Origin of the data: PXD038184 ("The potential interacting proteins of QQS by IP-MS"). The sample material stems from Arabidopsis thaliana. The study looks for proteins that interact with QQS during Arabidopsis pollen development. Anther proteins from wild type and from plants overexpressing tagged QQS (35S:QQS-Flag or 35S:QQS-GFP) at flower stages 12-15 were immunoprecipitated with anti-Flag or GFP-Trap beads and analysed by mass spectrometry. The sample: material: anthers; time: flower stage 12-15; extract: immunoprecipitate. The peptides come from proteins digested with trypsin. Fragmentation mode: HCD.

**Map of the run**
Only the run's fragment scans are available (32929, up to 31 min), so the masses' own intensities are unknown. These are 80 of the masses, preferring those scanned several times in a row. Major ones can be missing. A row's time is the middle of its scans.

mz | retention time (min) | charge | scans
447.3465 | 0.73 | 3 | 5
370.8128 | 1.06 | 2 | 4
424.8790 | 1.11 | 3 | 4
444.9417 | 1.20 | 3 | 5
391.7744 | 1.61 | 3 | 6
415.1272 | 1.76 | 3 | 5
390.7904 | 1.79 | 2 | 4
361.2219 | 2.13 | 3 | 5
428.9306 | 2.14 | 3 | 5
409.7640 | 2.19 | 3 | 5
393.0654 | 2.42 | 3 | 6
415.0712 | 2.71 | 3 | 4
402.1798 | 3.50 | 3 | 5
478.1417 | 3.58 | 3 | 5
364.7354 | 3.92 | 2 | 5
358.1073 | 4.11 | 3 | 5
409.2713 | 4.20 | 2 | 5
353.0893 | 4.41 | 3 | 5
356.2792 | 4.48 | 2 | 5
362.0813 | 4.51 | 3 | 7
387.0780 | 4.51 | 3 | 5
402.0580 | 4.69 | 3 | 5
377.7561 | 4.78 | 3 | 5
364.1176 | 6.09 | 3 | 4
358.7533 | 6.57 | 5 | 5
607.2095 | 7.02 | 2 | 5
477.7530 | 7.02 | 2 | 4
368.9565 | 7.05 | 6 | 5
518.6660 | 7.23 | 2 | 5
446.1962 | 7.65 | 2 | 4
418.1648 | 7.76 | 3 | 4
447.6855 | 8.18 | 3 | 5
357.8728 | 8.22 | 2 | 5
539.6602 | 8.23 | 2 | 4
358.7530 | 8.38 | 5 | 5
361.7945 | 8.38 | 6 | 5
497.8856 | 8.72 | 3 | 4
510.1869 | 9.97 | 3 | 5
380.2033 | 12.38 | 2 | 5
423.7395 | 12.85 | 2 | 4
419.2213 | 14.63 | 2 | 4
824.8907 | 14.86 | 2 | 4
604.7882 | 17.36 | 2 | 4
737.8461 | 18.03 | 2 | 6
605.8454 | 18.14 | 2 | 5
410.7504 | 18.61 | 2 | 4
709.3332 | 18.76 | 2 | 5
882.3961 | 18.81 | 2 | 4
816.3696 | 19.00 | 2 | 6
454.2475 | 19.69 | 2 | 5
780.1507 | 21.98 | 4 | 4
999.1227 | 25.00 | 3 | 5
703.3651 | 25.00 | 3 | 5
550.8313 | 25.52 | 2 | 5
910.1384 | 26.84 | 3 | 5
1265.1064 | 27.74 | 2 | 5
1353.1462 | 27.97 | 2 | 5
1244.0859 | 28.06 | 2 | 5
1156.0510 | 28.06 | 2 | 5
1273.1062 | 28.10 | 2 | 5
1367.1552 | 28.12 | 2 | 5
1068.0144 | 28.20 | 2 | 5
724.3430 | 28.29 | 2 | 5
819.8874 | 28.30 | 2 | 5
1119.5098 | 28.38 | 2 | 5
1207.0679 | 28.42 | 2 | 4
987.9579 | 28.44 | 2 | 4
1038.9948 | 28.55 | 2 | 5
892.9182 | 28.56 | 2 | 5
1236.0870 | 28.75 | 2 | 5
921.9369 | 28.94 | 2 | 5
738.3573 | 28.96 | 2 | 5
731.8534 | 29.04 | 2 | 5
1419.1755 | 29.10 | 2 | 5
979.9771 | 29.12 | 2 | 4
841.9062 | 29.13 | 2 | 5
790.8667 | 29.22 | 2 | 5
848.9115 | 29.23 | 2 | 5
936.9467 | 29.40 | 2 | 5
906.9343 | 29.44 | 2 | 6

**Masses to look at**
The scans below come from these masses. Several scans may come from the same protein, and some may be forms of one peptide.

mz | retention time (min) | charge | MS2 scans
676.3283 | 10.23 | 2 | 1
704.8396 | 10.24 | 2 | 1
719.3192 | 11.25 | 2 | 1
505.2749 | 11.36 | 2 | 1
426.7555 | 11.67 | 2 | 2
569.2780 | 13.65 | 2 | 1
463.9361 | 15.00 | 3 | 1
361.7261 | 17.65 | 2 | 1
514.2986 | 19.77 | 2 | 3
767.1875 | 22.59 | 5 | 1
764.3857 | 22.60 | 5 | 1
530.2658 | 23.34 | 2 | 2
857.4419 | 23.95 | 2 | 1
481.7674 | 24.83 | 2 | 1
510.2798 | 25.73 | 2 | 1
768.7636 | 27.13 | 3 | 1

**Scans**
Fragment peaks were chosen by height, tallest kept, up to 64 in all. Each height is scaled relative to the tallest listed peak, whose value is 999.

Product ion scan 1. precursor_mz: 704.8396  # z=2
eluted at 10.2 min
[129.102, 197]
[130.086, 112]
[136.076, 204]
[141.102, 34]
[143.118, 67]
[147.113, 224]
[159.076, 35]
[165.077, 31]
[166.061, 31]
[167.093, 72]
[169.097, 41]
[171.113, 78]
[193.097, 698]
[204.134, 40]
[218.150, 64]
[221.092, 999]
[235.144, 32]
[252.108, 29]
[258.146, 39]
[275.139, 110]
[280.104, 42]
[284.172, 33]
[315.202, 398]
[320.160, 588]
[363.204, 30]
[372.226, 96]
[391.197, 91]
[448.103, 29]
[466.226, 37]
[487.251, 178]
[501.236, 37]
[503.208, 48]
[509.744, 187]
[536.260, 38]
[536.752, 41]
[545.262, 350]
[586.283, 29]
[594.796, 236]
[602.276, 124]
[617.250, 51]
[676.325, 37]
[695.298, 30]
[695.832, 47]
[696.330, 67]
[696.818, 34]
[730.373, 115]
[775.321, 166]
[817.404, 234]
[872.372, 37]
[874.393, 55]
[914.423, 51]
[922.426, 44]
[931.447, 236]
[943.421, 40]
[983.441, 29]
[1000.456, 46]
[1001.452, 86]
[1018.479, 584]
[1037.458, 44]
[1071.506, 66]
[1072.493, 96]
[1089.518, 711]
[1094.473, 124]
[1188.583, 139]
Fragment assignments: y1+ +K = 147.113 | y2+ +A = 218.150 | y3+ +P = 315.202 | y4+ +D(+57.02) = 487.251 | y5+ +D = 602.276 | y6+ +K = 730.373 | y7+ +S = 817.404 | y8+ +N = 931.447 | y8++ = 466.226 | y9+ +S = 1018.479 | y9++ = 509.744 | y10+ +A = 1089.518 | y10++ = 545.262 | y11+ +V = 1188.583 | y11++ = 594.796 | y12++ +Y = 676.325 | b2+ +GY = 221.092 | b3+ +V = 320.160 | b4+ +A = 391.197 | b9+ = 922.426 | b10+ +D(+57.02) = 1094.473 | y1-H2O+ = 129.102 | y1-NH3+ = 130.086 | y8-NH3+ = 914.423 | y9-NH3+ = 1001.452 | y10-H2O+ = 1071.506 | y10-NH3+ = 1072.493 | y10-H2O++ = 536.260 | y10-NH3++ = 536.752 | y11-NH3++ = 586.283 | a2+ = 193.097 | a4+ = 363.204 | parent-H2O++ = 695.832 | parent-NH3++ = 696.330 | internal PA-CO = 141.102 | internal VA-CO = 143.118 | internal AS = 159.076 | internal PA = 169.097 | internal VA = 171.113 | internal VAS = 258.146 | internal SKDD(+57.02) = 503.208 | Y immonium = 136.076
Putative IDs:
1. GYVASNSKDD(+57.02)PAK [fair, 75%]
Protein: Elongation factor 1-alpha 1 (A1, P0DH99), if the peptide is right

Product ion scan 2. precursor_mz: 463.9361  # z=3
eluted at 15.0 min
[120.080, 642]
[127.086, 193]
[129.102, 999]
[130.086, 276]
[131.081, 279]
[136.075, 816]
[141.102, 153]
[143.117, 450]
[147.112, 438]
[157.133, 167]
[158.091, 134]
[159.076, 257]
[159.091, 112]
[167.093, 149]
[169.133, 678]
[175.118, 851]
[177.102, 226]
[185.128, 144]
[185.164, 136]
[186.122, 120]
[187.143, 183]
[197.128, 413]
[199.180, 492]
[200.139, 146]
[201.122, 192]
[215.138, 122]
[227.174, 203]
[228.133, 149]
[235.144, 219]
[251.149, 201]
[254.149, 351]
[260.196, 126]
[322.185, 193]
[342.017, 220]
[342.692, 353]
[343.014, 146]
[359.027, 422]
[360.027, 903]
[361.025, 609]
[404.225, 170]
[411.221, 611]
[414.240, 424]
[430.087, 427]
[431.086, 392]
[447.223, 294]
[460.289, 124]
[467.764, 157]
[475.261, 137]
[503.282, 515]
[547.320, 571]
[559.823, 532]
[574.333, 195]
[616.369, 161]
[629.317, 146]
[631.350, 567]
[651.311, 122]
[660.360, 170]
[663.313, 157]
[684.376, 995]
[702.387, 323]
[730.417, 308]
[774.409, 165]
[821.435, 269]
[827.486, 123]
Fragment assignments: y1+ +R = 175.118 | y4+ +ATL = 460.289 | y5+ +S = 547.320 | y6+ +H = 684.376 | y6++ = 342.692 | y7+ +H = 821.435 | y7++ = 411.221 | y8++ +L = 467.764 | y9++ +A = 503.282 | y10++ +L = 559.823 | y11++ +L = 616.369 | b2+ +GT = 159.076 | y1-NH3+ = 158.091 | y3-H2O++ = 186.122 | b3-H2O+ = 254.149 | a2+ = 131.081 | internal ALH = 322.185
Putative IDs:
1. GTLLALHHSATLR [firm, 99%]
Protein: 26S proteasome non-ATPase regulatory subunit 3 homolog A (RPN3A, Q9LNU4)

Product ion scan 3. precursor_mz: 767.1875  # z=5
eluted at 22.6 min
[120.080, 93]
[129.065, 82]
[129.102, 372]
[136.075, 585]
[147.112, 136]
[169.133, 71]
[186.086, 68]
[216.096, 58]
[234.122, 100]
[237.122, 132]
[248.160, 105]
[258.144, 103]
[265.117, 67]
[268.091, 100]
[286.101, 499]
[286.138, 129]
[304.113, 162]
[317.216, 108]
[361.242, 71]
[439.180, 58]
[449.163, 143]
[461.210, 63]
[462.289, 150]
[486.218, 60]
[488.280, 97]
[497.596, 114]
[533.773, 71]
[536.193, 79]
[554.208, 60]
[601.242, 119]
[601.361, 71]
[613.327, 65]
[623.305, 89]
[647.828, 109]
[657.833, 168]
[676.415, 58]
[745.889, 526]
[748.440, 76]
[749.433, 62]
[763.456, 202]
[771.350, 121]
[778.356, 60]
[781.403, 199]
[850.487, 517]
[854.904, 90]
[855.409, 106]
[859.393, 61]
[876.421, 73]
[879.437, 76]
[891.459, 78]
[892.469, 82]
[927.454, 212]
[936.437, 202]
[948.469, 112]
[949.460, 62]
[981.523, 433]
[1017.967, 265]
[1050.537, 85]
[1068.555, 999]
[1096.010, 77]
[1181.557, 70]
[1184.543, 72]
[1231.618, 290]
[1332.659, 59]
Fragment assignments: y1+ +K = 147.112 | y3+ +AV = 317.216 | y9++ = 533.773 | y10+ +D = 1181.557 | y11++ +L = 647.828 | y13++ +PV = 745.889 | y13+++ = 497.596 | y14++ +A = 781.403 | y16++ +GY = 891.459 | y17++ +N = 948.469 | b2+ +GA = 129.065 | b5+ +ANF = 461.210 | b9+ = 876.421 | y1-H2O+ = 129.102 | b9-NH3+ = 859.393 | F immonium = 120.080 | Y immonium = 136.075
Putative IDs:
1. GAANFTSQVIIMNHPGQIGNGYAPVLDC(+71.04)HTSHIAVK [speculative, 35%]
Protein: Elongation factor 1-alpha 1 (A1, P0DH99), if the peptide is right

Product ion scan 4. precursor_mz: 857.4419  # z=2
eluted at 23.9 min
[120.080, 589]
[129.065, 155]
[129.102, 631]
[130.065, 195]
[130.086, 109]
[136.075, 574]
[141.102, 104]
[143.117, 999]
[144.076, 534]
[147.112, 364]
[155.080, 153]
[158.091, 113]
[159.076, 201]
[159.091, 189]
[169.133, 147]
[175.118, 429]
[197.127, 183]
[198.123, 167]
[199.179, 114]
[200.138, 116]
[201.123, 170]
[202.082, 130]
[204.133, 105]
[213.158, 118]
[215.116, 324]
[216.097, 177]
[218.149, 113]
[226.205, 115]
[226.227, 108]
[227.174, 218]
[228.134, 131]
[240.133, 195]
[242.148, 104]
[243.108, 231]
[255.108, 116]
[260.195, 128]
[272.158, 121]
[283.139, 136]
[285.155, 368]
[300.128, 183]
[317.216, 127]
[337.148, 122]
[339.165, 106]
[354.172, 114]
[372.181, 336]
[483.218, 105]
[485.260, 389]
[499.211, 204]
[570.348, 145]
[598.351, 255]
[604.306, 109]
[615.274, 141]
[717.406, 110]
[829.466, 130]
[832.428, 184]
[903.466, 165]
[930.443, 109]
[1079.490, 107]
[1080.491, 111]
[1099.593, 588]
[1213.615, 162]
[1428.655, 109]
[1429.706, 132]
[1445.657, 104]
Fragment assignments: y1+ +K = 147.112 | y2+ +A = 218.149 | y3+ +V = 317.216 | y7+ = 717.406 | y8+ +D = 832.428 | y9+ +A = 903.466 | y11+ +PV = 1099.593 | y12+ +N = 1213.615 | y14+ +SE = 1429.706 | b2+ +(+57.02)-LN = 285.155 | b3+ +S = 372.181 | b5+ +EN = 615.274 | y1-H2O+ = 129.102 | y1-NH3+ = 130.086 | y2-H2O+ = 200.138 | y2-NH3+ = 201.123 | b3-H2O+ = 354.172 | b4-H2O+ = 483.218 | a1+ = 143.117
Putative IDs:
1. (+57.02)-LNSENPVADAESIVAK [tentative, 40%]
Protein: 26S proteasome non-ATPase regulatory subunit 3 homolog A (RPN3A, Q9LNU4), if the peptide is right

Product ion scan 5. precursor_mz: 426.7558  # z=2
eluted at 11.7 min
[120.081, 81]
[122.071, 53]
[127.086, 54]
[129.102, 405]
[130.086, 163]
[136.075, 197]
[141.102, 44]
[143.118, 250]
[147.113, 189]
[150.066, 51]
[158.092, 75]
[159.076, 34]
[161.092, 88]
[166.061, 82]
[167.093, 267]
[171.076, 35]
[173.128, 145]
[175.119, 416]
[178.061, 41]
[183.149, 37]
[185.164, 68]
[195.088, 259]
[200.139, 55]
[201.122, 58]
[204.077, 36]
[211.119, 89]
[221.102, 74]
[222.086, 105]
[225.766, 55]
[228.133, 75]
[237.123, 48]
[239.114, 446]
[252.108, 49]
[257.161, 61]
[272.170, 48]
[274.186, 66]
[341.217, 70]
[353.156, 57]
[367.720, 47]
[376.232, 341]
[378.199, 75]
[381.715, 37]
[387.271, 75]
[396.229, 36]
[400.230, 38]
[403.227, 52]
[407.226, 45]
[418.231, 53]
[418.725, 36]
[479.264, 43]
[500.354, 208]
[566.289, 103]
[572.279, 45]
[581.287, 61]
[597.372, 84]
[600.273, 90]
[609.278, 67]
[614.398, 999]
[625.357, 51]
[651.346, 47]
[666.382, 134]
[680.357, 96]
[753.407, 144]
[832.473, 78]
Fragment assignments: y1+ +R = 175.119 | y2+ +V = 274.186 | y3+ +I = 387.271 | y4+ +L = 500.354 | y5+ +N = 614.398 | y6++ +H = 376.232 | b2+ +TH = 239.114 | b3+ +N = 353.156 | y1-NH3+ = 158.092 | y2-NH3+ = 257.161 | y5-NH3+ = 597.372 | y6-NH3++ = 367.720 | b2-H2O+ = 221.102 | a2+ = 211.119 | internal NL-CO = 200.139 | internal NL = 228.133 | internal HN = 252.108 | internal NLI = 341.217
Putative IDs:
1. THNLIVR [firm, 99%]
Protein: 26S proteasome non-ATPase regulatory subunit 3 homolog A (RPN3A, Q9LNU4) (or a close relative)

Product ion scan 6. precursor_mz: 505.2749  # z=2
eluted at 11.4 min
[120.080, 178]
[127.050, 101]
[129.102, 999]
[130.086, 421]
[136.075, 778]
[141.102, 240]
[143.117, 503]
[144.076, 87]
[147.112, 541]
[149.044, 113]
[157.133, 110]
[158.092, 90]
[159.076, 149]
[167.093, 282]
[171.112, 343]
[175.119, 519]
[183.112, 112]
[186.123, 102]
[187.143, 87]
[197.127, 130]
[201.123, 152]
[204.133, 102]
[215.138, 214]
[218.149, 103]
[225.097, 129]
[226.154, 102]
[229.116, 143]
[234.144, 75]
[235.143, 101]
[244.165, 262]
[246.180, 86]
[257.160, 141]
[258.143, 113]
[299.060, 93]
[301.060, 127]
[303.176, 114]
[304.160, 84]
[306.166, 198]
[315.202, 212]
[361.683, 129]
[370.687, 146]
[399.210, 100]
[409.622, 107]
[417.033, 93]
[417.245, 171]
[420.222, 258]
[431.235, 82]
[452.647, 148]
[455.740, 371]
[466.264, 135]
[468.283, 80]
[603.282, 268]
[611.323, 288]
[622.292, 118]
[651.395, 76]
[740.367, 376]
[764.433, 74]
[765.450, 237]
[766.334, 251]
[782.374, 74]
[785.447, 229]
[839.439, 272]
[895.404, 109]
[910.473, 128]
Fragment assignments: y1+ +R = 175.119 | y2+ +E = 304.160 | y3+ +L = 417.245 | y4+ +H(+57.02) = 611.323 | y4++ = 306.166 | y5+ +E = 740.367 | y5++ = 370.687 | y6+ +V = 839.439 | y6++ = 420.222 | y7+ +A = 910.473 | y7++ = 455.740 | b2+ +VA = 171.112 | y1-NH3+ = 158.092 | y5-H2O++ = 361.683 | a2+ = 143.117
Putative IDs:
1. VAVEH(+57.02)LER [fair, 75%]
Protein: T-complex protein 1 subunit epsilon (CCT5, O04450), if the peptide is right

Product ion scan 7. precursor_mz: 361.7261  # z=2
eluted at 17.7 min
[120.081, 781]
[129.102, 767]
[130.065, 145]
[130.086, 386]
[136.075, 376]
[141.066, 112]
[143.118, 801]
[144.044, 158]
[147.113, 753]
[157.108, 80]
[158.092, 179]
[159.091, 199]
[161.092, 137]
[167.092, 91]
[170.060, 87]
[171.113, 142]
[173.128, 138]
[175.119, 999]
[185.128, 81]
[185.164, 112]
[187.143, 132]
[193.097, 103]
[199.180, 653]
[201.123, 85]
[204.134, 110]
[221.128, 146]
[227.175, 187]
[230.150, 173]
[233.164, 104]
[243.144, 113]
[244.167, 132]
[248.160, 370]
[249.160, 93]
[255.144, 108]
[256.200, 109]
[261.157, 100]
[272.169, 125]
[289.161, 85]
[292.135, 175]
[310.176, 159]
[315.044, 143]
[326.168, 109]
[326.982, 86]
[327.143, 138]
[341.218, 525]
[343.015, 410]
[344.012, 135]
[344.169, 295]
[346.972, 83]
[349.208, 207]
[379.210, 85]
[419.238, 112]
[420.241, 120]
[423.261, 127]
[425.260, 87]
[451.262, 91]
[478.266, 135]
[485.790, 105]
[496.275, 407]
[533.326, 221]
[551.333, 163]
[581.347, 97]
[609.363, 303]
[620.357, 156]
Fragment assignments: none made
Putative IDs: none found

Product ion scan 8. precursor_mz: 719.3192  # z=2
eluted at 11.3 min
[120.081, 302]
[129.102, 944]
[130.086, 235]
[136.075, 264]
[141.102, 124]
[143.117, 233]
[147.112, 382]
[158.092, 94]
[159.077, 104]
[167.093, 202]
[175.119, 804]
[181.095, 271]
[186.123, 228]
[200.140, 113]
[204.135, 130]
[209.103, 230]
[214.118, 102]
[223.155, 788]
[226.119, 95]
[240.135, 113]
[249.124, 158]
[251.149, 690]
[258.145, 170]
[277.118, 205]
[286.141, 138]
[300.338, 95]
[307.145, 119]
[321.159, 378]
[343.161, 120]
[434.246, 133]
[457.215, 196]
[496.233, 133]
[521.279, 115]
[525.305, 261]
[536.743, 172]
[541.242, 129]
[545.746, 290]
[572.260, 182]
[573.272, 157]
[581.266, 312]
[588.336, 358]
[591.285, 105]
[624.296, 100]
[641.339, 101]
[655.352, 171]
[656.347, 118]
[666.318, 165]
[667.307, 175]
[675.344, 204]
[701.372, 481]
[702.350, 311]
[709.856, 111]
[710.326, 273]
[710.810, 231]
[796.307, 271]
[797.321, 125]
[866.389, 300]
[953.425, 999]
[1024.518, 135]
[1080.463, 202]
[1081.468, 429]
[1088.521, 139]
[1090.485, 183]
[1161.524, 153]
Fragment assignments: y1+ +R = 175.119 | y3+ +FC(+71.04) = 496.233 | y4+ +Q = 624.296 | y6+ +NQ = 866.389 | y7+ +S = 953.425 | y8+ +H = 1090.485 | y8++ = 545.746 | y9+ +A = 1161.524 | y9++ = 581.266 | b2+ +FE = 277.118 | y1-NH3+ = 158.092 | y8-H2O++ = 536.743 | y9-H2O++ = 572.260 | b7-NH3+ = 797.321 | a2+ = 249.124 | parent-NH3++ = 710.810 | F immonium = 120.081
Putative IDs:
1. FEAHSNQQFC(+71.04)R [fair, 75%]
Protein: 26S proteasome non-ATPase regulatory subunit 3 homolog A (RPN3A, Q9LNU4) (or a close relative), if the peptide is right

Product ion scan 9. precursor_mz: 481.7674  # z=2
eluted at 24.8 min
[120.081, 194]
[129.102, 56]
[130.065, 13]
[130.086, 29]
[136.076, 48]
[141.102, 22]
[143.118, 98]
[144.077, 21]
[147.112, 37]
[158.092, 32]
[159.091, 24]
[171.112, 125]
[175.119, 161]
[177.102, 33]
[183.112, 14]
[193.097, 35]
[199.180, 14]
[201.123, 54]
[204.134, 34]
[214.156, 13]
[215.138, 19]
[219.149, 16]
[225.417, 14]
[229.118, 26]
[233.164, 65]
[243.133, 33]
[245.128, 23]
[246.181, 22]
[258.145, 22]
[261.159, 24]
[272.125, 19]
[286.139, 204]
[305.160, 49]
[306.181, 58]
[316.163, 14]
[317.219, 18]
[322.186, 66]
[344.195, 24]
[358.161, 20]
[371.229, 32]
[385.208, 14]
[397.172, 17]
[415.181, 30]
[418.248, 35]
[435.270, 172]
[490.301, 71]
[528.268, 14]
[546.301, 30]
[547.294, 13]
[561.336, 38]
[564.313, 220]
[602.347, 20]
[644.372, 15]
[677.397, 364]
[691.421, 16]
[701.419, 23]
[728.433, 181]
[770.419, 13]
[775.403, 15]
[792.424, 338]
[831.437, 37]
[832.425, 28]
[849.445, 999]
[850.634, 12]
Fragment assignments: y1+ +R = 175.119 | y2+ +F = 322.186 | y3+ +L = 435.270 | y4+ +E = 564.313 | y5+ +L = 677.397 | y6+ +D = 792.424 | y7+ +G = 849.445 | b2+ +IG = 171.112 | b3+ +D = 286.139 | b5+ +LE = 528.268 | y1-NH3+ = 158.092 | y2-NH3+ = 305.160 | y3-NH3+ = 418.248 | y4-H2O+ = 546.301 | y6-NH3+ = 775.403 | y7-H2O+ = 831.437 | y7-NH3+ = 832.425 | a2+ = 143.118 | a3+ = 258.145 | internal DL-CO = 201.123 | internal LE-CO = 215.138 | internal DL = 229.118 | internal LF-CO = 233.164 | internal LE = 243.133 | internal LF = 261.159 | internal DLE = 358.161 | internal GDLE = 415.181 | F immonium = 120.081
Putative IDs:
1. IGDLELFR [firm, 99%]
Protein: 26S proteasome non-ATPase regulatory subunit 3 homolog A (RPN3A, Q9LNU4)

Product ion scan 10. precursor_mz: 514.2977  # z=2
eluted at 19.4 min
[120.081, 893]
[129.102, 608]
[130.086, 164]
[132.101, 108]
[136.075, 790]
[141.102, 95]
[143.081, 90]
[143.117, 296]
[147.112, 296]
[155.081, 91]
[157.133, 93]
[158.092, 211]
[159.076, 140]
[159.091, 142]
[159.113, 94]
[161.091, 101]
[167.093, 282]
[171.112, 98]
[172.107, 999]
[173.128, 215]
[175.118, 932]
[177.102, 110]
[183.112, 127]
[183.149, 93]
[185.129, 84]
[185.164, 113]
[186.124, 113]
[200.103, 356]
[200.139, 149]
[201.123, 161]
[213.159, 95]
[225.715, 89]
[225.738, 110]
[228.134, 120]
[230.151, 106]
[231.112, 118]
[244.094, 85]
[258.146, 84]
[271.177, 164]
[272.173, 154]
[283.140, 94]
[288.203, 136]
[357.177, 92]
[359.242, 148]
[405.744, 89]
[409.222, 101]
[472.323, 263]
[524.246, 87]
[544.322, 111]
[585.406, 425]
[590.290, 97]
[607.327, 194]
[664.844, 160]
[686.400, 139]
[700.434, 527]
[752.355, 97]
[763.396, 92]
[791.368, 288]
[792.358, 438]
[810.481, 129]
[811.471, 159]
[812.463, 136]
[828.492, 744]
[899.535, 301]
Fragment assignments: y1+ +R = 175.118 | y3+ +LA = 359.242 | y4+ +L = 472.323 | y5+ +I = 585.406 | y6+ +D = 700.434 | y7+ +Q = 828.492 | y8+ +A = 899.535 | b2+ +(+57.02)-AA = 200.103 | y1-NH3+ = 158.092 | y7-H2O+ = 810.481 | y7-NH3+ = 811.471 | y7-H2O++ = 405.744 | a2+ = 172.107 | internal QDI = 357.177
Putative IDs:
1. (+57.02)-AAQDILLAR [fair, 75%]
Protein: Fructose-bisphosphate aldolase 1, chloroplastic (FBA1, Q9SJU4), if the peptide is right

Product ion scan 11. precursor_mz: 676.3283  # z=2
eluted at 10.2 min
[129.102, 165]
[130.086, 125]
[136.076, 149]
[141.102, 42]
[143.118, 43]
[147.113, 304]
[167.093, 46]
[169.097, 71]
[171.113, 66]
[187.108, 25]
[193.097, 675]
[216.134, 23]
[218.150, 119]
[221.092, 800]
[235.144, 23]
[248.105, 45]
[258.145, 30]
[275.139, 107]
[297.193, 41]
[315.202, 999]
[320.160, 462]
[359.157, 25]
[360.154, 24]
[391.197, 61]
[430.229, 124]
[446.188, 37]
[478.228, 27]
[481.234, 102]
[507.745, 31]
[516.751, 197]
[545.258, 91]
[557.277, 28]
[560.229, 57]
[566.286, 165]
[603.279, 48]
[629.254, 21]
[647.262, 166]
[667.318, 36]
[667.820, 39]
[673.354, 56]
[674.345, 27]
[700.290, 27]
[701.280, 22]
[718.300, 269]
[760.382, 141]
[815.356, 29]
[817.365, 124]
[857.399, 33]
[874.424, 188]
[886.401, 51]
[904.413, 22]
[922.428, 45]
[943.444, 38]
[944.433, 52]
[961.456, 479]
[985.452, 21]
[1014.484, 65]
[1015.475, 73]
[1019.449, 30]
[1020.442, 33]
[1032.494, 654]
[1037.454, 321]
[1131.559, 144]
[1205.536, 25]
Fragment assignments: y1+ +K = 147.113 | y2+ +A = 218.150 | y3+ +P = 315.202 | y4+ +D = 430.229 | y5+ +D = 545.258 | y6+ +K = 673.354 | y7+ +S = 760.382 | y8+ +N = 874.424 | y9+ +S = 961.456 | y9++ = 481.234 | y10+ +A = 1032.494 | y10++ = 516.751 | y11+ +V = 1131.559 | y11++ = 566.286 | b2+ +GY = 221.092 | b3+ +V = 320.160 | b4+ +A = 391.197 | b5+ +S = 478.228 | b9+ = 922.428 | b10+ +D = 1037.454 | b12+ +PA = 1205.536 | b12++ = 603.279 | y1-H2O+ = 129.102 | y1-NH3+ = 130.086 | y3-H2O+ = 297.193 | y8-NH3+ = 857.399 | y9-H2O+ = 943.444 | y9-NH3+ = 944.433 | y10-H2O+ = 1014.484 | y10-NH3+ = 1015.475 | y10-H2O++ = 507.745 | y11-H2O++ = 557.277 | b9-H2O+ = 904.413 | b10-H2O+ = 1019.449 | a2+ = 193.097 | parent-H2O++ = 667.318 | parent-NH3++ = 667.820 | internal PA-CO = 141.102 | internal VA-CO = 143.118 | internal PA = 169.097 | internal VA = 171.113 | internal SK = 216.134 | internal VAS = 258.145 | internal KDD = 359.157 | internal ASNS = 360.154 | internal SKDD = 446.188 | Y immonium = 136.076
Putative IDs:
1. GYVASNSKDDPAK [firm, 99%]
Protein: Elongation factor 1-alpha 1 (A1, P0DH99)

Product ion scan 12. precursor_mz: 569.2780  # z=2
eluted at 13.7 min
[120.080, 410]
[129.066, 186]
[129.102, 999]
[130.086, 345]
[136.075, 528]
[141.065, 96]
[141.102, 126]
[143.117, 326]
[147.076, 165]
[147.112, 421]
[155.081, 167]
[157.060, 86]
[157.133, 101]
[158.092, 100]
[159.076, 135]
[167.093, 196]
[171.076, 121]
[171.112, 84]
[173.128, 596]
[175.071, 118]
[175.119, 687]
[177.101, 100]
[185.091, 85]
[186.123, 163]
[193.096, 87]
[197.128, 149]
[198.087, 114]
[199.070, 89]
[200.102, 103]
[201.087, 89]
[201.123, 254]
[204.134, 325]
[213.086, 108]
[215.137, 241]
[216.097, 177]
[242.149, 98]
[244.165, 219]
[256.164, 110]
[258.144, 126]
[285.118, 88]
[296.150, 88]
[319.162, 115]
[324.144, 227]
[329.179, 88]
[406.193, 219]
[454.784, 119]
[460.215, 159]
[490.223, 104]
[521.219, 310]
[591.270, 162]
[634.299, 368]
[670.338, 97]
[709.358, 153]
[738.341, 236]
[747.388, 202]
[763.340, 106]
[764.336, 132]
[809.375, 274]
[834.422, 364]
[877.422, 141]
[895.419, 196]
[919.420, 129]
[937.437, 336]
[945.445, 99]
Fragment assignments: y1+ +R = 175.119 | y4+ +GEE = 490.223 | y5+ +T = 591.270 | y6+ +F = 738.341 | y7+ +A = 809.375 | y8+ +Q = 937.437 | b2+ +TV = 201.123 | b3+ +Q = 329.179 | y1-NH3+ = 158.092 | y8-H2O+ = 919.420 | y8-H2O++ = 460.215 | a2+ = 173.128 | F immonium = 120.080
Putative IDs:
1. TVQAFTGEER [firm, 99%]
Protein: Phosphatidylserine decarboxylase proenzyme 2 (PSD2, A0A7G2F3P2)

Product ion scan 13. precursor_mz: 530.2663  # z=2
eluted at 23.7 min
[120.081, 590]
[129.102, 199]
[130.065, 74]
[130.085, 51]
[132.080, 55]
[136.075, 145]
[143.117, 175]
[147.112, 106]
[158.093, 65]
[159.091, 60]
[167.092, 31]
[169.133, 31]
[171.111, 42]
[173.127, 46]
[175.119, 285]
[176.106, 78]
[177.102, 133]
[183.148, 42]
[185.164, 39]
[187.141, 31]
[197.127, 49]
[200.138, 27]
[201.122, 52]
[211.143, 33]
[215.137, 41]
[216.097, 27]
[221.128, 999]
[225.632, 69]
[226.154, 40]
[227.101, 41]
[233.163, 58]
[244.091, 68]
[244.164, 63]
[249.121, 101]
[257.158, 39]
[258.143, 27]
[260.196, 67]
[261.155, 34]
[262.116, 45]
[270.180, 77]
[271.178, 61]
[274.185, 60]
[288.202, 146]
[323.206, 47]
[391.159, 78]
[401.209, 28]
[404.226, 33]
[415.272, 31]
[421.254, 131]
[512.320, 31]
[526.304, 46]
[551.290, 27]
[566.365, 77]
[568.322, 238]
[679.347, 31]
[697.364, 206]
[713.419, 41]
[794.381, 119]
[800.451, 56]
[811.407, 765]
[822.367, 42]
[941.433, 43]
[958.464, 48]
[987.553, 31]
Fragment assignments: y1+ +R = 175.119 | y2+ +V = 274.185 | y3+ +F = 421.254 | y4+ +F = 568.322 | y5+ +E = 697.364 | y6+ +N = 811.407 | y7+ +F = 958.464 | b2+ +TF = 249.121 | y1-NH3+ = 158.093 | y2-NH3+ = 257.158 | y3-NH3+ = 404.226 | y4-NH3+ = 551.290 | y5-H2O+ = 679.347 | y6-NH3+ = 794.381 | a2+ = 221.128 | internal NE-CO = 216.097 | internal NE = 244.091 | internal FN = 262.116 | internal FNE = 391.159 | F immonium = 120.081
Putative IDs:
1. TFNEFFVR [firm, 99%]
Protein: Phosphatidylserine decarboxylase proenzyme 2 (PSD2, A0A7G2F3P2)

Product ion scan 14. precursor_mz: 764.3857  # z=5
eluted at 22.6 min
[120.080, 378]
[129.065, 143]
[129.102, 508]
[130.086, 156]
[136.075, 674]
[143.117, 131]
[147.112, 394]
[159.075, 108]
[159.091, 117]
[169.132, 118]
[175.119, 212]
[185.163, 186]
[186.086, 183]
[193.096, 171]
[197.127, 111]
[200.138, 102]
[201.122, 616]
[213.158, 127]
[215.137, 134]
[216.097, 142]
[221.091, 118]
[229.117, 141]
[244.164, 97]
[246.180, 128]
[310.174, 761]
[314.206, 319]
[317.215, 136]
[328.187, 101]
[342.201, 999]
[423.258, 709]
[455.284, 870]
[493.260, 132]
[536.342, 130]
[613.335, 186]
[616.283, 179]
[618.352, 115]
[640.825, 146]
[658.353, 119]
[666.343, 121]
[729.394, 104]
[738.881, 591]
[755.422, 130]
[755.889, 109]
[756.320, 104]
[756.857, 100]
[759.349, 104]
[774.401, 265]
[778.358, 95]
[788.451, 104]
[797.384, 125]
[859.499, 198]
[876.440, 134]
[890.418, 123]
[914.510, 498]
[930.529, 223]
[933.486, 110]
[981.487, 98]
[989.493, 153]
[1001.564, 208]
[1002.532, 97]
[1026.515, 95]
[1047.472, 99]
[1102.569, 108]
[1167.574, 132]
Fragment assignments: y1+ +K = 147.112 | y2+ +V = 246.180 | y3+ +A = 317.215 | y10+ = 1167.574 | y11++ +L = 640.825 | y13++ +PV = 738.881 | y14++ +A = 774.401 | y19++ = 1026.515 | y27+++ = 981.487 | b2+ +GA = 129.065 | b10+ = 989.493 | b11+ +I = 1102.569 | y1-H2O+ = 129.102 | y1-NH3+ = 130.086 | b8-H2O+ = 759.349 | internal VLD = 328.187 | F immonium = 120.080 | Y immonium = 136.075
Putative IDs:
1. GAANFTSQVIIMNHPGQIGNGYAPVLDC(+57.02)HTSHIAVK [good, 90%]
Protein: Elongation factor 1-alpha 1 (A1, P0DH99)

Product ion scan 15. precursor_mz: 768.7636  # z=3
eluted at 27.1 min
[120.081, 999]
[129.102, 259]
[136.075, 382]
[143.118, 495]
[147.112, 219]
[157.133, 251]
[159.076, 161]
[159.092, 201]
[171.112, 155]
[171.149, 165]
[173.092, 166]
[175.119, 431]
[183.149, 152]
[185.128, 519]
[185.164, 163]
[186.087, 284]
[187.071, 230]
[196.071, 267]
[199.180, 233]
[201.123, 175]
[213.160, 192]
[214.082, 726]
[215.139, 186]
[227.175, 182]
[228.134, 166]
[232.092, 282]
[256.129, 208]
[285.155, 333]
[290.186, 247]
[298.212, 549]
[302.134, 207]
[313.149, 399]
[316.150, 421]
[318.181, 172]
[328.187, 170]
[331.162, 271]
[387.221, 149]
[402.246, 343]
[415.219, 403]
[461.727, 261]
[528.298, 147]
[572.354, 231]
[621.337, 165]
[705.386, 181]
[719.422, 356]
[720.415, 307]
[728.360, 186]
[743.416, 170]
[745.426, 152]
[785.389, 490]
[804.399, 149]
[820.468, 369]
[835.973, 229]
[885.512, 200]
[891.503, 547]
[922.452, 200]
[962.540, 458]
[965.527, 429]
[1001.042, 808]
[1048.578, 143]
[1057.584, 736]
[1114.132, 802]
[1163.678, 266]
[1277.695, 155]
Fragment assignments: y1+ +R = 175.119 | y5+ = 572.354 | y6+ +F = 719.422 | y7+ +T = 820.468 | y8+ +A = 891.503 | y9+ +A = 962.540 | y12+ +TDV = 1277.695 | b2+ +AL = 185.128 | b3+ +L = 298.212 | a2+ = 157.133 | internal IGG = 228.134 | internal NGI = 285.155 | internal TDV = 316.150 | F immonium = 120.081
Putative IDs:
1. ALLIGGGIANFTDVAATFNGIIR [good, 90%]
Protein: ATP-citrate synthase alpha chain protein 3 (ACLA-3, O80526)

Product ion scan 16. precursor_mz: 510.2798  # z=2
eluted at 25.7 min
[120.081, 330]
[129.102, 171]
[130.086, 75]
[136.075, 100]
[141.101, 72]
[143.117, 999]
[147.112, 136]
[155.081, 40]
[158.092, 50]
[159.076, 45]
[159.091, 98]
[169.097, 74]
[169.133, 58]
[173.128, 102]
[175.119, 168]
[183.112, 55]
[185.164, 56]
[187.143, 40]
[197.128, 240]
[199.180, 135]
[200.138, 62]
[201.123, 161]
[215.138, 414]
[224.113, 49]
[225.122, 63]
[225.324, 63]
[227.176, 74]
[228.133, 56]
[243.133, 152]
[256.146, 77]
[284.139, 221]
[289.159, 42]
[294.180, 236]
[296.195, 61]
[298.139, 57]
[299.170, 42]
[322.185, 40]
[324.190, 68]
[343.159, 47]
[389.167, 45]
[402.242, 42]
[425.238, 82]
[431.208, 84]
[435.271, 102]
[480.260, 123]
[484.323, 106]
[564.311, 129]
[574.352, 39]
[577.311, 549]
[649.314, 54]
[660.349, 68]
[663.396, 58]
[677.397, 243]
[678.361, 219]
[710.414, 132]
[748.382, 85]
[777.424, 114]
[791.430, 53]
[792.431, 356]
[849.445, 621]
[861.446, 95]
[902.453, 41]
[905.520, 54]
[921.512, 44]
Compared with scan 9, this peptide measures about 57.02 Da heavier. The peaks in common include that scan's y1+, y2+, y3+, y4+, y5+, y6+ and y7+. Shifted by that mass: scan 9's b2+ to 228.133, b3+ to 343.159.
Fragment assignments: y1+ +R = 175.119 | y2+ +F = 322.185 | y3+ +L = 435.271 | y4+ +E = 564.311 | y5+ +L = 677.397 | y6+ +D = 792.431 | y7+ +G = 849.445 | b2+ +(+57.02)-IG = 228.133 | b3+ +D = 343.159 | y1-NH3+ = 158.092 | a1+ = 143.117 | a2+ = 200.138 | F immonium = 120.081
Putative IDs:
1. (+57.02)-IGDLELFR [fair, 80%]
Protein: 26S proteasome non-ATPase regulatory subunit 3 homolog A (RPN3A, Q9LNU4), if the peptide is right
Likely interfering peptide: ELVTPWFK [z=2] - y1+ = 147.112 | b2+ = 243.133 | y2+ = 294.180 | y3+ = 480.260 | y4+ = 577.311 | y5+ = 678.361 | y6+ = 777.424

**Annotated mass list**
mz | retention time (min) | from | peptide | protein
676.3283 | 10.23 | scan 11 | GYVASNSKDDPAK | A1
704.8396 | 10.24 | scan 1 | GYVASNSKDD(+57.02)PAK (uncertain) | A1, if the peptide is right
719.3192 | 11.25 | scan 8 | FEAHSNQQFC(+71.04)R (uncertain) | RPN3A (or a close relative), if the peptide is right
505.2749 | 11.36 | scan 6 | VAVEH(+57.02)LER (uncertain) | CCT5, if the peptide is right
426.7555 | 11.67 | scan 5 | THNLIVR | RPN3A (or a close relative)
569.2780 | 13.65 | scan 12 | TVQAFTGEER | PSD2
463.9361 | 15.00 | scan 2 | GTLLALHHSATLR | RPN3A
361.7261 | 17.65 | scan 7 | unknown | -
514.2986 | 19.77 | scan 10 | (+57.02)-AAQDILLAR (uncertain) | FBA1, if the peptide is right
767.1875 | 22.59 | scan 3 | GAANFTSQVIIMNHPGQIGNGYAPVLDC(+71.04)HTSHIAVK (only a guess) | A1, if the peptide is right
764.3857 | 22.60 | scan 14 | GAANFTSQVIIMNHPGQIGNGYAPVLDC(+57.02)HTSHIAVK | A1
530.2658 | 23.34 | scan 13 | TFNEFFVR | PSD2
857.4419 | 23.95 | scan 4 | (+57.02)-LNSENPVADAESIVAK (only a guess) | RPN3A, if the peptide is right
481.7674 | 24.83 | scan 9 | IGDLELFR | RPN3A
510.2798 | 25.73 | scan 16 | (+57.02)-IGDLELFR (uncertain) | RPN3A, if the peptide is right
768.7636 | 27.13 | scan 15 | ALLIGGGIANFTDVAATFNGIIR | ACLA-3

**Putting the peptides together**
- Scans 2, 5 and 9: 3 peptides of 26S proteasome non-ATPase regulatory subunit 3 homolog A (RPN3A, Q9LNU4). These scans cover residues 183-195, 322-329 and 344-350 of its 488 residues. 1 of the peptides could also come from a close relative. Scans 4, 8 and 16 may belong here too.
- Scans 11 and 14: 2 peptides of Elongation factor 1-alpha 1 (A1, P0DH99). These scans cover residues 311-359 of its 449 residues. Scans 1 and 3 may belong here too.
- Scans 12 and 13: 2 peptides of Phosphatidylserine decarboxylase proenzyme 2 (PSD2, A0A7G2F3P2). These scans cover residues 232-241 and 1627-1634 of its 2192 residues.